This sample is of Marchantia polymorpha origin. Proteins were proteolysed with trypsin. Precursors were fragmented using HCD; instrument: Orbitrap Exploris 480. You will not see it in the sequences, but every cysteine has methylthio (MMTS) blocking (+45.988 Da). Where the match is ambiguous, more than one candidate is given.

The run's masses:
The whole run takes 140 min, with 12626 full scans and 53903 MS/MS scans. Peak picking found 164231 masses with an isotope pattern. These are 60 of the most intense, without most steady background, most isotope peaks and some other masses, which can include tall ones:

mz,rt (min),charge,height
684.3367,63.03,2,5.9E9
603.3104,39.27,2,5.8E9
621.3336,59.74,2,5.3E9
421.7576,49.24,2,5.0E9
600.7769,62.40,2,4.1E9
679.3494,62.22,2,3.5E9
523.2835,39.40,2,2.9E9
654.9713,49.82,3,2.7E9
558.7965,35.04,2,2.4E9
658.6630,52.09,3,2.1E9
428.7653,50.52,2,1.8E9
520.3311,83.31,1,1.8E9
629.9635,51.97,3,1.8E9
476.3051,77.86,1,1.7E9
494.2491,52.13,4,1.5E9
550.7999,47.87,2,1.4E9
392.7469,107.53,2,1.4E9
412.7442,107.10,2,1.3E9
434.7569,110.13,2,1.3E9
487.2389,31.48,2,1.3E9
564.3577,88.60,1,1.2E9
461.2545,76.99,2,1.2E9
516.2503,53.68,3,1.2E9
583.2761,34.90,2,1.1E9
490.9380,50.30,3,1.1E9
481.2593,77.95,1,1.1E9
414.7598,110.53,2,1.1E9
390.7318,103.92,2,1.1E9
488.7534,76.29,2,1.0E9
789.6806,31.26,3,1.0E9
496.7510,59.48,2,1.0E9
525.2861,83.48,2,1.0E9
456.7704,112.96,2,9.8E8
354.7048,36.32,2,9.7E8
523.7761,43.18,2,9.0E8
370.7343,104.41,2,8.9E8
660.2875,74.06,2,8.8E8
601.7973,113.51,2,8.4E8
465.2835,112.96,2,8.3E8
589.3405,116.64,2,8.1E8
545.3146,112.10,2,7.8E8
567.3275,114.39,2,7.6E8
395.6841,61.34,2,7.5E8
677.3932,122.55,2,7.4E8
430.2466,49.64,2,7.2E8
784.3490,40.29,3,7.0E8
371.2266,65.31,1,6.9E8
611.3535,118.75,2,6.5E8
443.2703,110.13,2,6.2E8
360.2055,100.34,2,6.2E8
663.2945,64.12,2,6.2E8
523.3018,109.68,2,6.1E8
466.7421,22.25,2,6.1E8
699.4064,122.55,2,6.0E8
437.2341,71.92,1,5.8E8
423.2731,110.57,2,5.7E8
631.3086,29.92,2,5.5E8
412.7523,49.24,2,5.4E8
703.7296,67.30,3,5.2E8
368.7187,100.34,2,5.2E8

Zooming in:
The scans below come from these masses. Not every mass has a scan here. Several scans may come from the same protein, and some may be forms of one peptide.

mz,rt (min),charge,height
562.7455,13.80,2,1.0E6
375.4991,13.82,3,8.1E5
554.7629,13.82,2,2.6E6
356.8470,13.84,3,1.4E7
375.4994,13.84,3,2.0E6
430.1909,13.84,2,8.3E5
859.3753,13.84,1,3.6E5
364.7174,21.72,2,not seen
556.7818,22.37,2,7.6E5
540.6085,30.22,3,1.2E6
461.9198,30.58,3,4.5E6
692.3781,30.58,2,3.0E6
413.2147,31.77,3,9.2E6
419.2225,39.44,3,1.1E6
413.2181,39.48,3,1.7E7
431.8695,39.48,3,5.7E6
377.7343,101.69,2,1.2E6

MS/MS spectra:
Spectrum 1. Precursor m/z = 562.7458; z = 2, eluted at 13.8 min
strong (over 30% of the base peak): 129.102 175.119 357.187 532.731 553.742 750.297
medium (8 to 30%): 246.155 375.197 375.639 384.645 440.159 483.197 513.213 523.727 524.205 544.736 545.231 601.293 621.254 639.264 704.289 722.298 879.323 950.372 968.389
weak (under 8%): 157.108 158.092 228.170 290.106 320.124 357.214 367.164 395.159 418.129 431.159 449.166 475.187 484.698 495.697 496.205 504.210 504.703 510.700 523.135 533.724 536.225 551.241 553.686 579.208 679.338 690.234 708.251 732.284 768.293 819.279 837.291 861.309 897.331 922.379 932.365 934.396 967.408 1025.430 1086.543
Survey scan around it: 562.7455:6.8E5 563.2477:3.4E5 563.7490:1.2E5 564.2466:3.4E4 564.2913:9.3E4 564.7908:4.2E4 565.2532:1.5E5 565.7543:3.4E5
Best candidate: VKEEPEEAR, carrying a calcium ion in place of two protons (+37.947 Da) at an undetermined site 0.90
Ion assignments: [(157.11, "y1-H2O"), (158.09, "y1-NH3"), (175.12, "y1"), (228.17, "b2"), (246.16, "y2"), (357.19, "y3-H2O"), (357.21, "b3"), (375.20, "y3"), (375.64, "y6-H2O++"), (384.65, "y6++"), (440.16, "y7-H2O++"), (449.17, "y7++"), (496.21, "a4"), (504.21, "y8-H2O++"), (504.70, "y8-NH3++"), (513.21, "y8++"), (523.14, "int EE[Cation:Ca]PE"), (524.21, "b4"), (553.74, "parent-H2O++"), (601.29, "y5"), (621.25, "b5"), (722.30, "a6"), (732.28, "b6-H2O"), (750.30, "b6"), (897.33, "y7"), (922.38, "a8"), (932.37, "b8-H2O"), (950.37, "b8")]

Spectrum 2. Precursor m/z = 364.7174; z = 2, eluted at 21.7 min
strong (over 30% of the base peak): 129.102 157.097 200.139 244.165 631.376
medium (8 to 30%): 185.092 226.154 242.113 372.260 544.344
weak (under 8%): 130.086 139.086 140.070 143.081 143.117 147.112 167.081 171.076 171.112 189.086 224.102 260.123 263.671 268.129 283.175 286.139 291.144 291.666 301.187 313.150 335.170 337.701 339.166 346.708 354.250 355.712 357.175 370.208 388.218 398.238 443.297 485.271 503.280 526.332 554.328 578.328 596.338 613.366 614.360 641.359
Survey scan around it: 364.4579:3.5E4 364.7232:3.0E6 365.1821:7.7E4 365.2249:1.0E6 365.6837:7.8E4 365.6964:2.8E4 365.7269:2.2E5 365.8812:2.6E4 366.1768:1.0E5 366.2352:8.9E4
Best candidate: PSTAKPK 0.99
Ion assignments: [(129.10, "y1-H2O"), (130.09, "y1-NH3"), (147.11, "y1"), (157.10, "a2"), (167.08, "b2-H2O"), (171.08, "int ST-H2O"), (185.09, "b2"), (189.09, "int ST"), (200.14, "int AK"), (226.15, "y2-H2O"), (242.11, "int STA-H2O"), (244.17, "y2"), (260.12, "int STA"), (263.67, "y5-H2O++"), (268.13, "b3-H2O"), (283.18, "int TAK-H2O"), (286.14, "b3"), (291.67, "b6++"), (301.19, "int TAK"), (339.17, "b4-H2O"), (354.25, "y3-H2O"), (355.71, "parent-H2O++"), (357.18, "b4"), (372.26, "y3"), (388.22, "int STAK"), (398.24, "int TAKP"), (443.30, "y4"), (485.27, "b5"), (526.33, "y5-H2O"), (544.34, "y5"), (613.37, "y6-H2O"), (631.38, "y6")]

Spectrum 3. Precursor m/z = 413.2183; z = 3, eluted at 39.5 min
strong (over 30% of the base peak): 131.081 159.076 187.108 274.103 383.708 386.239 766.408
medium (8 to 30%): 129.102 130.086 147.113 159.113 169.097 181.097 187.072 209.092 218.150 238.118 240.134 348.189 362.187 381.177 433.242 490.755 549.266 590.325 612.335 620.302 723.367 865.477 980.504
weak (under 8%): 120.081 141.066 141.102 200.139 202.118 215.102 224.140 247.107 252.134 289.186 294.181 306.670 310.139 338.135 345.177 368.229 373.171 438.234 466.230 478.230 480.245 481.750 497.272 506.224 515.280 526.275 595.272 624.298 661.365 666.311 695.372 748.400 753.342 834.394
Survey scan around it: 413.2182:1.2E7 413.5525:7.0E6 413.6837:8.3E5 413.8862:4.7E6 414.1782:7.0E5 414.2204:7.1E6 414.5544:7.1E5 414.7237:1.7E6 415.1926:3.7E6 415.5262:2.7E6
Best candidate: VSADVAT[Dehydrated]PEPAAK 0.90
Ion assignments: [(129.10, "y1-H2O"), (130.09, "y1-NH3"), (131.08, "int SA-CO"), (141.07, "int SA-H2O"), (147.11, "y1"), (159.08, "int SA"), (159.11, "a2"), (169.10, "b2-H2O"), (181.10, "int T[Dehydrated]P"), (187.07, "int AD"), (187.11, "b2"), (200.14, "y2-H2O"), (215.10, "int DV"), (218.15, "y2"), (240.13, "b3-H2O"), (252.13, "int AT[Dehydrated]P"), (274.10, "int SAD"), (289.19, "y3"), (306.67, "y6++"), (310.14, "int T[Dehydrated]PE"), (345.18, "a4"), (348.19, "y7++"), (368.23, "y4-H2O"), (373.17, "b4"), (381.18, "int AT[Dehydrated]PE"), (383.71, "y8++"), (386.24, "y4"), (433.24, "y9++"), (466.23, "int PEPAA"), (481.75, "y10-H2O++"), (490.76, "y10++"), (497.27, "y5-H2O"), (515.28, "y5"), (526.28, "y11++"), (612.34, "y6"), (695.37, "y7"), (723.37, "b8"), (748.40, "y8-H2O"), (766.41, "y8"), (834.39, "b9-H2O"), (865.48, "y9"), (980.50, "y10")]

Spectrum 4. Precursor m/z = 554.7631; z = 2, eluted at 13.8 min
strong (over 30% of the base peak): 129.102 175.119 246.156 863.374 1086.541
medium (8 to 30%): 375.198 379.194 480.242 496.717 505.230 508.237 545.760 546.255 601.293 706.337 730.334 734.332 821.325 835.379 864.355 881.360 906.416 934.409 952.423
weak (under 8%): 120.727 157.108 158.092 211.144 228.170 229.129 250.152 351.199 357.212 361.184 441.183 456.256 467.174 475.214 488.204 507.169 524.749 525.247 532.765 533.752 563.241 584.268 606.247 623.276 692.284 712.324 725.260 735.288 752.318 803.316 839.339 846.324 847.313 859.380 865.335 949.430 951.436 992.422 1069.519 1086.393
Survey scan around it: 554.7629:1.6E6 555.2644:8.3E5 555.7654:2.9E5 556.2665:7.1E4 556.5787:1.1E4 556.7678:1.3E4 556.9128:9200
Compared with scan 1, the neutral mass is about 15.97 Da lighter. The peaks in common include scan 1's b2, y1, y2, y3 and y5. Shifted by that mass, divided by the ion's charge: scan 1's b4 to 508.24, b6 to 734.33, b8 to 934.41, y7 to 881.36, y7++ to 441.18.
Best candidate: VKEEPEEAR with a sodium ion in place of a proton (+21.982 Da) (unlocalised) 0.90
Ion assignments: [(157.11, "y1-H2O"), (158.09, "y1-NH3"), (175.12, "y1"), (211.14, "b2-NH3"), (228.17, "b2"), (229.13, "y2-NH3"), (246.16, "y2"), (351.20, "a3"), (361.18, "b3-H2O"), (375.20, "y3"), (379.19, "b3"), (441.18, "y7++"), (480.24, "a4"), (496.72, "y8-NH3++"), (505.23, "y8++"), (507.17, "int E[Cation:Na]EPE"), (508.24, "b4"), (545.76, "parent-H2O++"), (546.26, "parent-NH3++"), (584.27, "y5-NH3"), (601.29, "y5"), (706.34, "a6"), (712.32, "y6-H2O"), (730.33, "y6"), (734.33, "b6"), (835.38, "a7"), (863.37, "b7"), (881.36, "y7"), (906.42, "a8"), (934.41, "b8"), (992.42, "y8-NH3")]

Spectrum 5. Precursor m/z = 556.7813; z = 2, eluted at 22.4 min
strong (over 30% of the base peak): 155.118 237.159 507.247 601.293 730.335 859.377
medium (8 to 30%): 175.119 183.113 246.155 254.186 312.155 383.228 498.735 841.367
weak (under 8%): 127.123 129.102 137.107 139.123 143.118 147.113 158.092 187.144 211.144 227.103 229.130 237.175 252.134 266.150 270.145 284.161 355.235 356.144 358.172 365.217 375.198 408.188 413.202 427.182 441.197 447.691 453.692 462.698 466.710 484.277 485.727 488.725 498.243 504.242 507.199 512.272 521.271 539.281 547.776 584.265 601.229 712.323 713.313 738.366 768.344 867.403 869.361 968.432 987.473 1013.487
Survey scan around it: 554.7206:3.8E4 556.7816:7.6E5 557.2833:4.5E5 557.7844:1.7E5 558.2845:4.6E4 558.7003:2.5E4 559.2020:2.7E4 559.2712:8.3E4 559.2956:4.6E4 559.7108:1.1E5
Compared with scan 4, this peptide measures about 4.04 Da heavier. Shared peaks include that scan's y1, y2, y3, y5 and y6. Moved by the same mass: that scan's b3 to 383.23, b4 to 512.27, b6 to 738.37, b7 to 867.40.
Best candidate: [Delta:H(2)C(2)]-VKEEPEEAR 0.80
Ion assignments: [(158.09, "y1-NH3"), (175.12, "y1"), (227.10, "int EP"), (229.13, "y2-NH3"), (237.16, "b2-NH3"), (246.16, "y2"), (254.19, "b2"), (355.24, "a3"), (356.14, "int EEP"), (358.17, "y3-NH3"), (365.22, "b3-H2O"), (375.20, "y3"), (383.23, "b3"), (427.18, "int PEEA"), (484.28, "a4"), (485.73, "y8-NH3++"), (504.24, "y4"), (512.27, "b4"), (547.78, "parent-H2O++"), (584.27, "y5-NH3"), (601.29, "y5"), (712.32, "y6-H2O"), (713.31, "y6-NH3"), (730.34, "y6"), (738.37, "b6"), (841.37, "y7-H2O"), (859.38, "y7"), (867.40, "b7"), (987.47, "y8")]

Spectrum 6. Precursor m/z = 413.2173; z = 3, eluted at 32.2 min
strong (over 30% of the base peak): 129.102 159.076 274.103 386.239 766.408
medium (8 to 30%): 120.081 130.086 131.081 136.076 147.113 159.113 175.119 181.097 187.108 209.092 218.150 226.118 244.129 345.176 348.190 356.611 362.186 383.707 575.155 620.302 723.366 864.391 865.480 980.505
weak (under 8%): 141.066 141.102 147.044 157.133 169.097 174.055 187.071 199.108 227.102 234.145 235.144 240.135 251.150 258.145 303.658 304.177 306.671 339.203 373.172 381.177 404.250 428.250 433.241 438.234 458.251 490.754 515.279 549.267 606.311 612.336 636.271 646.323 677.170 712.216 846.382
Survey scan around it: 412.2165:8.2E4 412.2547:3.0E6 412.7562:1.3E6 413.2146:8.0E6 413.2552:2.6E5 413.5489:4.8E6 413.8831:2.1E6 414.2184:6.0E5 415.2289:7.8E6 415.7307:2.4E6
Same precursor as scan 3, but 7 min earlier. Recurring here: scan 3's y6++, y7++, y8, y8++, y9, y9++, y10 and y10++.
Best candidate: VSADVAT[Dehydrated]PEPAAK 0.90
Ion assignments: [(129.10, "y1-H2O"), (130.09, "y1-NH3"), (147.11, "y1"), (159.11, "a2"), (169.10, "b2-H2O"), (187.11, "b2"), (218.15, "y2"), (240.14, "b3-H2O"), (258.15, "b3"), (274.10, "int SAD"), (306.67, "y6++"), (345.18, "a4"), (348.19, "y7++"), (373.17, "b4"), (381.18, "int AT[Dehydrated]PE"), (383.71, "y8++"), (386.24, "y4"), (433.24, "y9++"), (490.75, "y10++"), (515.28, "y5"), (612.34, "y6"), (723.37, "b8"), (766.41, "y8"), (865.48, "y9"), (980.51, "y10")]

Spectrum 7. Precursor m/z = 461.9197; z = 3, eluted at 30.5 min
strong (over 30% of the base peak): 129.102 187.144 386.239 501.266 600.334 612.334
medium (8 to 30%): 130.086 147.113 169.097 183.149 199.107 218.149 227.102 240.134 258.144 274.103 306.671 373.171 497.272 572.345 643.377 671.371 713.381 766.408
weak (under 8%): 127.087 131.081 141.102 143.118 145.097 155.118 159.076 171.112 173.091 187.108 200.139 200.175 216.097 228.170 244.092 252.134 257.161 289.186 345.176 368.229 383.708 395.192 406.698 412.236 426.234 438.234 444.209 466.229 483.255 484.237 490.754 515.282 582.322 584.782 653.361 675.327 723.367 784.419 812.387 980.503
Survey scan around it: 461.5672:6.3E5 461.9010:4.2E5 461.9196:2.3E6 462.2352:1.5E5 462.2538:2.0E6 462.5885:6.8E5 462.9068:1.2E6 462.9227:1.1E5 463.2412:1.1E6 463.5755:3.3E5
Relative to scan 3, this peptide measures about 146.10 Da heavier. Shared peaks include scan 3's y1, y2, y3, y5, y6 and y6++.
Best candidate: KVSADVATPEPAAK 0.99
Ion assignments: [(129.10, "y1-H2O"), (130.09, "y1-NH3"), (131.08, "int SA-CO"), (141.10, "int PA-CO"), (143.12, "int VA-CO"), (145.10, "y3++"), (147.11, "y1"), (159.08, "int SA"), (169.10, "int PA"), (171.11, "int VA"), (173.09, "int AT"), (187.11, "int VS"), (199.11, "int TP"), (200.14, "y2-H2O"), (200.18, "a2"), (218.15, "y2"), (227.10, "int PE"), (228.17, "b2"), (240.13, "int PAA"), (258.14, "y5++"), (274.10, "int SAD"), (289.19, "y3"), (306.67, "y6++"), (368.23, "b4-H2O"), (373.17, "int VSAD"), (383.71, "y8-H2O++"), (386.24, "b4"), (395.19, "int PEPA"), (426.23, "b9-H2O++"), (466.23, "int PEPAA"), (483.26, "b5-H2O"), (484.24, "b5-NH3"), (490.75, "b10-H2O++"), (497.27, "y5-H2O"), (501.27, "b5"), (515.28, "y5"), (582.32, "b6-H2O"), (600.33, "b6"), (612.33, "y6"), (643.38, "a7"), (653.36, "b7-H2O"), (671.37, "b7"), (713.38, "y7"), (766.41, "y8-H2O"), (784.42, "y8"), (980.50, "b10-H2O")]

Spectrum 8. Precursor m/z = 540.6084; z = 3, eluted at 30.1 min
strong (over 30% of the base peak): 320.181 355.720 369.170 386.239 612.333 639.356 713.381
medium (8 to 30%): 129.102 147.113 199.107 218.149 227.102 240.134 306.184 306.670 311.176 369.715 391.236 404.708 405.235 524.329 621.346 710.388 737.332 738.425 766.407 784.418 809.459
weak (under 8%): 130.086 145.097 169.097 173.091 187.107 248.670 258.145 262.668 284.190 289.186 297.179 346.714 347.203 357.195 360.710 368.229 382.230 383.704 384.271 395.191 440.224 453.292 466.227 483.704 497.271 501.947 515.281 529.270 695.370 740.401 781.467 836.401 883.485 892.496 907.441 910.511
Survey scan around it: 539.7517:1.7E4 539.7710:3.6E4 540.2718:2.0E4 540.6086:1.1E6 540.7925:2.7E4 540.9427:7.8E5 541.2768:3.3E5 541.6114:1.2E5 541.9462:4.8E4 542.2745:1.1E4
Compared with scan 7, this peptide measures about 236.07 Da heavier. Recurring here: that scan's y3, y3++, y5, y5++, y6, y6++, y7 and y8. Shifted by that mass: scan 7's b5 to 737.33 (b6 here), b6 to 836.40 (b7 here), b7 to 907.44 (b8 here).
Best candidate: RKVS[Phospho]ADVATPEPAAK 0.98
Ion assignments: [(129.10, "y1-H2O"), (130.09, "y1-NH3"), (145.10, "y3++"), (147.11, "y1"), (169.10, "int PA"), (173.09, "int AT"), (199.11, "int TP"), (218.15, "y2"), (227.10, "int PE"), (240.13, "int PAA"), (258.15, "y5++"), (262.67, "b5-H3PO4++"), (289.19, "y3"), (306.67, "y6++"), (320.18, "b6-H3PO4++"), (357.20, "y7++"), (368.23, "y4-H2O"), (369.17, "b6++"), (369.72, "b7-H3PO4++"), (383.70, "y8-H2O++"), (384.27, "b3"), (386.24, "y4"), (395.19, "int PEPA"), (405.24, "b8-H3PO4++"), (453.29, "b4-H3PO4"), (466.23, "int PEPAA"), (497.27, "y5-H2O"), (515.28, "y5"), (524.33, "b5-H3PO4"), (612.33, "y6"), (639.36, "b6-H3PO4"), (695.37, "y7-H2O"), (713.38, "y7"), (737.33, "b6"), (738.43, "b7-H3PO4"), (766.41, "y8-H2O"), (784.42, "y8"), (809.46, "b8-H3PO4"), (836.40, "b7"), (883.49, "y9"), (907.44, "b8"), (910.51, "b9-H3PO4")]

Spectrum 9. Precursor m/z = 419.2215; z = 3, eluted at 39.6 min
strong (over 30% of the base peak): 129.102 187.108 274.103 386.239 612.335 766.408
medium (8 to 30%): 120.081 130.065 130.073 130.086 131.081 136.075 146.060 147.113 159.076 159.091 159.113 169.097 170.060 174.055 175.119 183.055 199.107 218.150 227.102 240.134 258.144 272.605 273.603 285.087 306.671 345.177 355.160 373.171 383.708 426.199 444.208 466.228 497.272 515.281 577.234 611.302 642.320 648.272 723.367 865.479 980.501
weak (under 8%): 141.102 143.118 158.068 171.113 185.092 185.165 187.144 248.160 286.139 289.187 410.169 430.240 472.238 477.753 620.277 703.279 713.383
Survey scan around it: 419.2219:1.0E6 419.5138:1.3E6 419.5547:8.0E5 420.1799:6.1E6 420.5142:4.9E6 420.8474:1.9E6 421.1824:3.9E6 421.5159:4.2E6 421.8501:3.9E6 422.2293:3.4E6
Compared with scan 3, this peptide measures about 18.01 Da heavier. The peaks in common include scan 3's b4, y1, y2, y3, y4, y5, y6 and y6++. Moved by the same mass: that scan's y7 to 713.38.
Best candidate: VSADVATPEPAAK 0.99
Ion assignments: [(129.10, "y1-H2O"), (130.09, "y1-NH3"), (131.08, "int SA-CO"), (143.12, "int VA-CO"), (147.11, "y1"), (159.08, "int SA"), (159.11, "a2"), (169.10, "b2-H2O"), (171.11, "int VA"), (187.11, "b2"), (199.11, "int TP"), (218.15, "y2"), (227.10, "int PE"), (240.13, "b3-H2O"), (258.14, "b3"), (274.10, "int SAD"), (286.14, "int ADV"), (289.19, "y3"), (306.67, "y6++"), (345.18, "a4"), (355.16, "b4-H2O"), (373.17, "b4"), (383.71, "y8-H2O++"), (386.24, "y4"), (466.23, "int PEPAA"), (472.24, "b5"), (497.27, "y5-H2O"), (515.28, "y5"), (612.34, "y6"), (713.38, "y7"), (723.37, "b8-H2O"), (766.41, "y8-H2O"), (865.48, "y9-H2O"), (980.50, "y10-H2O")]

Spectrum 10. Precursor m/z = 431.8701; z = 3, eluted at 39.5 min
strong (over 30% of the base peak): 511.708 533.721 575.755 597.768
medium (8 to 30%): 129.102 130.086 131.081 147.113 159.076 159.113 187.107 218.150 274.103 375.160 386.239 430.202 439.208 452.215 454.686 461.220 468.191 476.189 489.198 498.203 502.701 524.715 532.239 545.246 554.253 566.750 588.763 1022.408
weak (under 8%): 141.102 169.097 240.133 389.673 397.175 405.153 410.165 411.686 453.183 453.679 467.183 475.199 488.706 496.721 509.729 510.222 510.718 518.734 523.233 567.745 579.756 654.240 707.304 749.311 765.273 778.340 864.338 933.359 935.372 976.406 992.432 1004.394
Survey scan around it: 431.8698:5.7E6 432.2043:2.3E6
Compared with scan 9, the neutral mass is about 37.95 Da heavier. Recurring here: scan 9's b2, y1, y2 and y4.
Best candidate: VSADVATPEPAAK, carrying a calcium ion in place of two protons (+37.947 Da) at an undetermined site 0.90
Ion assignments: [(129.10, "y1-H2O"), (130.09, "y1-NH3"), (147.11, "y1"), (159.11, "a2"), (169.10, "b2-H2O"), (187.11, "b2"), (218.15, "y2"), (240.13, "b3-H2O"), (274.10, "int SAD"), (386.24, "y4"), (411.69, "y8++"), (452.22, "y9-H2O++"), (461.22, "y9++"), (509.73, "y10-H2O++"), (510.22, "y10-NH3++"), (518.73, "y10++"), (545.25, "y11-H2O++"), (554.25, "y11++"), (588.76, "y12-H2O++"), (597.77, "y12++")]

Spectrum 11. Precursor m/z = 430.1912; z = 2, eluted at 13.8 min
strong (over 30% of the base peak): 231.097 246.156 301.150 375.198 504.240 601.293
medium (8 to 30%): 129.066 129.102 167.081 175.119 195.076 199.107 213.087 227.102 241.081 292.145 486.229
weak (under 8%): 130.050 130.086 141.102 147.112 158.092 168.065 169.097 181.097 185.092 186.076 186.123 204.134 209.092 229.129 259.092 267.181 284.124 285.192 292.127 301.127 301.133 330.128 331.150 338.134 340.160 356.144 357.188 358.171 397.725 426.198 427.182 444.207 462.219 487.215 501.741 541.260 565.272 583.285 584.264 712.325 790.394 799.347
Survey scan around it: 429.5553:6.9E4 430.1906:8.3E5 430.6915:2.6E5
Relative to scan 4, the neutral mass is about 249.14 Da lighter. The peaks in common include that scan's y1, y2, y3 and y5. Moved by the same mass: scan 4's b4 to 259.09 (b2 here).
Best candidate: EEPEEAR 0.99
Ion assignments: [(158.09, "y1-NH3"), (175.12, "y1"), (199.11, "int EP-CO"), (209.09, "int EP-H2O"), (227.10, "int EP"), (229.13, "y2-NH3"), (231.10, "a2"), (241.08, "b2-H2O"), (246.16, "y2"), (259.09, "b2"), (292.15, "y5-H2O++"), (301.15, "y5++"), (330.13, "int EEA"), (338.13, "b3-H2O"), (356.14, "b3"), (357.19, "y3-H2O"), (358.17, "y3-NH3"), (375.20, "y3"), (427.18, "int PEEA"), (486.23, "y4-H2O"), (487.22, "y4-NH3"), (504.24, "y4"), (583.29, "y5-H2O"), (584.26, "y5-NH3"), (601.29, "y5"), (712.33, "y6-H2O")]

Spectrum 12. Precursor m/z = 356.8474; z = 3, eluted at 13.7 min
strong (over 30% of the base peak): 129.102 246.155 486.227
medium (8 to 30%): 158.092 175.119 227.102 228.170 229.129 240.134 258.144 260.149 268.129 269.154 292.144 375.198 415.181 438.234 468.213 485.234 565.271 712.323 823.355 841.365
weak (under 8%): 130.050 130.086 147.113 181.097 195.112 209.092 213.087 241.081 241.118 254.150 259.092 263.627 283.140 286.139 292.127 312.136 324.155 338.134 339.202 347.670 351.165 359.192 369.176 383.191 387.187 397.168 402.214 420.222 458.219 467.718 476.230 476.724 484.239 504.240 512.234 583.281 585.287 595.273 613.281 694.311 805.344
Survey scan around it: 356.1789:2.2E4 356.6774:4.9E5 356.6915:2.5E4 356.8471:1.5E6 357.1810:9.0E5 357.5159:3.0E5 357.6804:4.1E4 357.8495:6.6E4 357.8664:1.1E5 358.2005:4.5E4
Against scan 4, the neutral mass is about 39.99 Da lighter. Shared peaks include that scan's b2, y1, y2 and y3. Shifted by that mass, divided by the ion's charge: scan 4's y7 to 841.37, y8++ to 485.23.
Best candidate: VKEEPE[Dehydrated]EAR 0.85
Ion assignments: [(158.09, "y1-NH3"), (175.12, "y1"), (181.10, "int PE[Dehydrated]-CO"), (209.09, "int PE[Dehydrated]"), (213.09, "int E[Dehydrated]E-CO"), (227.10, "int EP"), (228.17, "b2"), (229.13, "y2-NH3"), (240.13, "int KE-H2O"), (241.08, "int E[Dehydrated]E"), (246.16, "y2"), (258.14, "int KE"), (259.09, "int EE"), (283.14, "y5-H2O++"), (292.14, "y5++"), (338.13, "int EPE[Dehydrated]"), (339.20, "b3-H2O"), (347.67, "b6++"), (369.18, "int KEE-H2O"), (375.20, "y3"), (387.19, "int KEE"), (476.23, "y8-H2O++"), (476.72, "y8-NH3++"), (484.24, "int KEEP"), (485.23, "y8++"), (486.23, "y4"), (565.27, "y5-H2O"), (583.28, "y5"), (694.31, "y6-H2O"), (712.32, "y6"), (823.36, "y7-H2O"), (841.37, "y7")]

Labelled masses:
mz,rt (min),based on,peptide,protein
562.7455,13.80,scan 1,"VKEEPEEAR, carrying a calcium ion in place of two protons (+37.947 Da) at an undetermined site",Uncharacterized protein (A0A176W938)
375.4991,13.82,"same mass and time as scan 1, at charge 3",VKEEPEEAR with a calcium ion in place of two protons (+37.947 Da) (unlocalised),Uncharacterized protein (A0A176W938)
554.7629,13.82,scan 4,"VKEEPEEAR plus a sodium ion in place of a proton (+21.982 Da), site not determined",Uncharacterized protein (A0A176W938)
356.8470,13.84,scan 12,VKEEPE[Dehydrated]EAR,Uncharacterized protein (A0A176W938)
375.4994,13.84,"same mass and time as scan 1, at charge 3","VKEEPEEAR and a calcium ion in place of two protons (+37.947 Da), position not fixed by the fragments",Uncharacterized protein (A0A176W938)
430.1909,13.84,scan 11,EEPEEAR,Uncharacterized protein (A0A176W938)
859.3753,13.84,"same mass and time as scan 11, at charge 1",EEPEEAR,Uncharacterized protein (A0A176W938)
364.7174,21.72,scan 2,PSTAKPK,Uncharacterized protein (A0A176W938)
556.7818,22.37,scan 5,[Delta:H(2)C(2)]-VKEEPEEAR (uncertain),"Uncharacterized protein (A0A176W938), if the peptide is right"
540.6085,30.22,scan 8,RKVS[Phospho]ADVATPEPAAK,Uncharacterized protein (A0A176W938)
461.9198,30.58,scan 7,KVSADVATPEPAAK,Uncharacterized protein (A0A176W938)
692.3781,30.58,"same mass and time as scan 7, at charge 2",KVSADVATPEPAAK,Uncharacterized protein (A0A176W938)
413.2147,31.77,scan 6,VSADVAT[Dehydrated]PEPAAK,Uncharacterized protein (A0A176W938)
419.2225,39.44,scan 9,VSADVATPEPAAK,Uncharacterized protein (A0A176W938)
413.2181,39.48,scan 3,VSADVAT[Dehydrated]PEPAAK,Uncharacterized protein (A0A176W938)
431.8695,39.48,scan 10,"VSADVATPEPAAK, carrying a calcium ion in place of two protons (+37.947 Da) at an undetermined site",Uncharacterized protein (A0A176W938)
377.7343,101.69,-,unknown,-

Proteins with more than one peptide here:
- Scans 1, 2, 3, 4, 6, 7, 8, 9, 10, 11 and 12: 6 peptides of Uncharacterized protein (AXG93_4486s1110, A0A176W938). These scans cover residues 409-415, 420-428 and 433-447 of its 557 residues. Scan 5 may belong here too.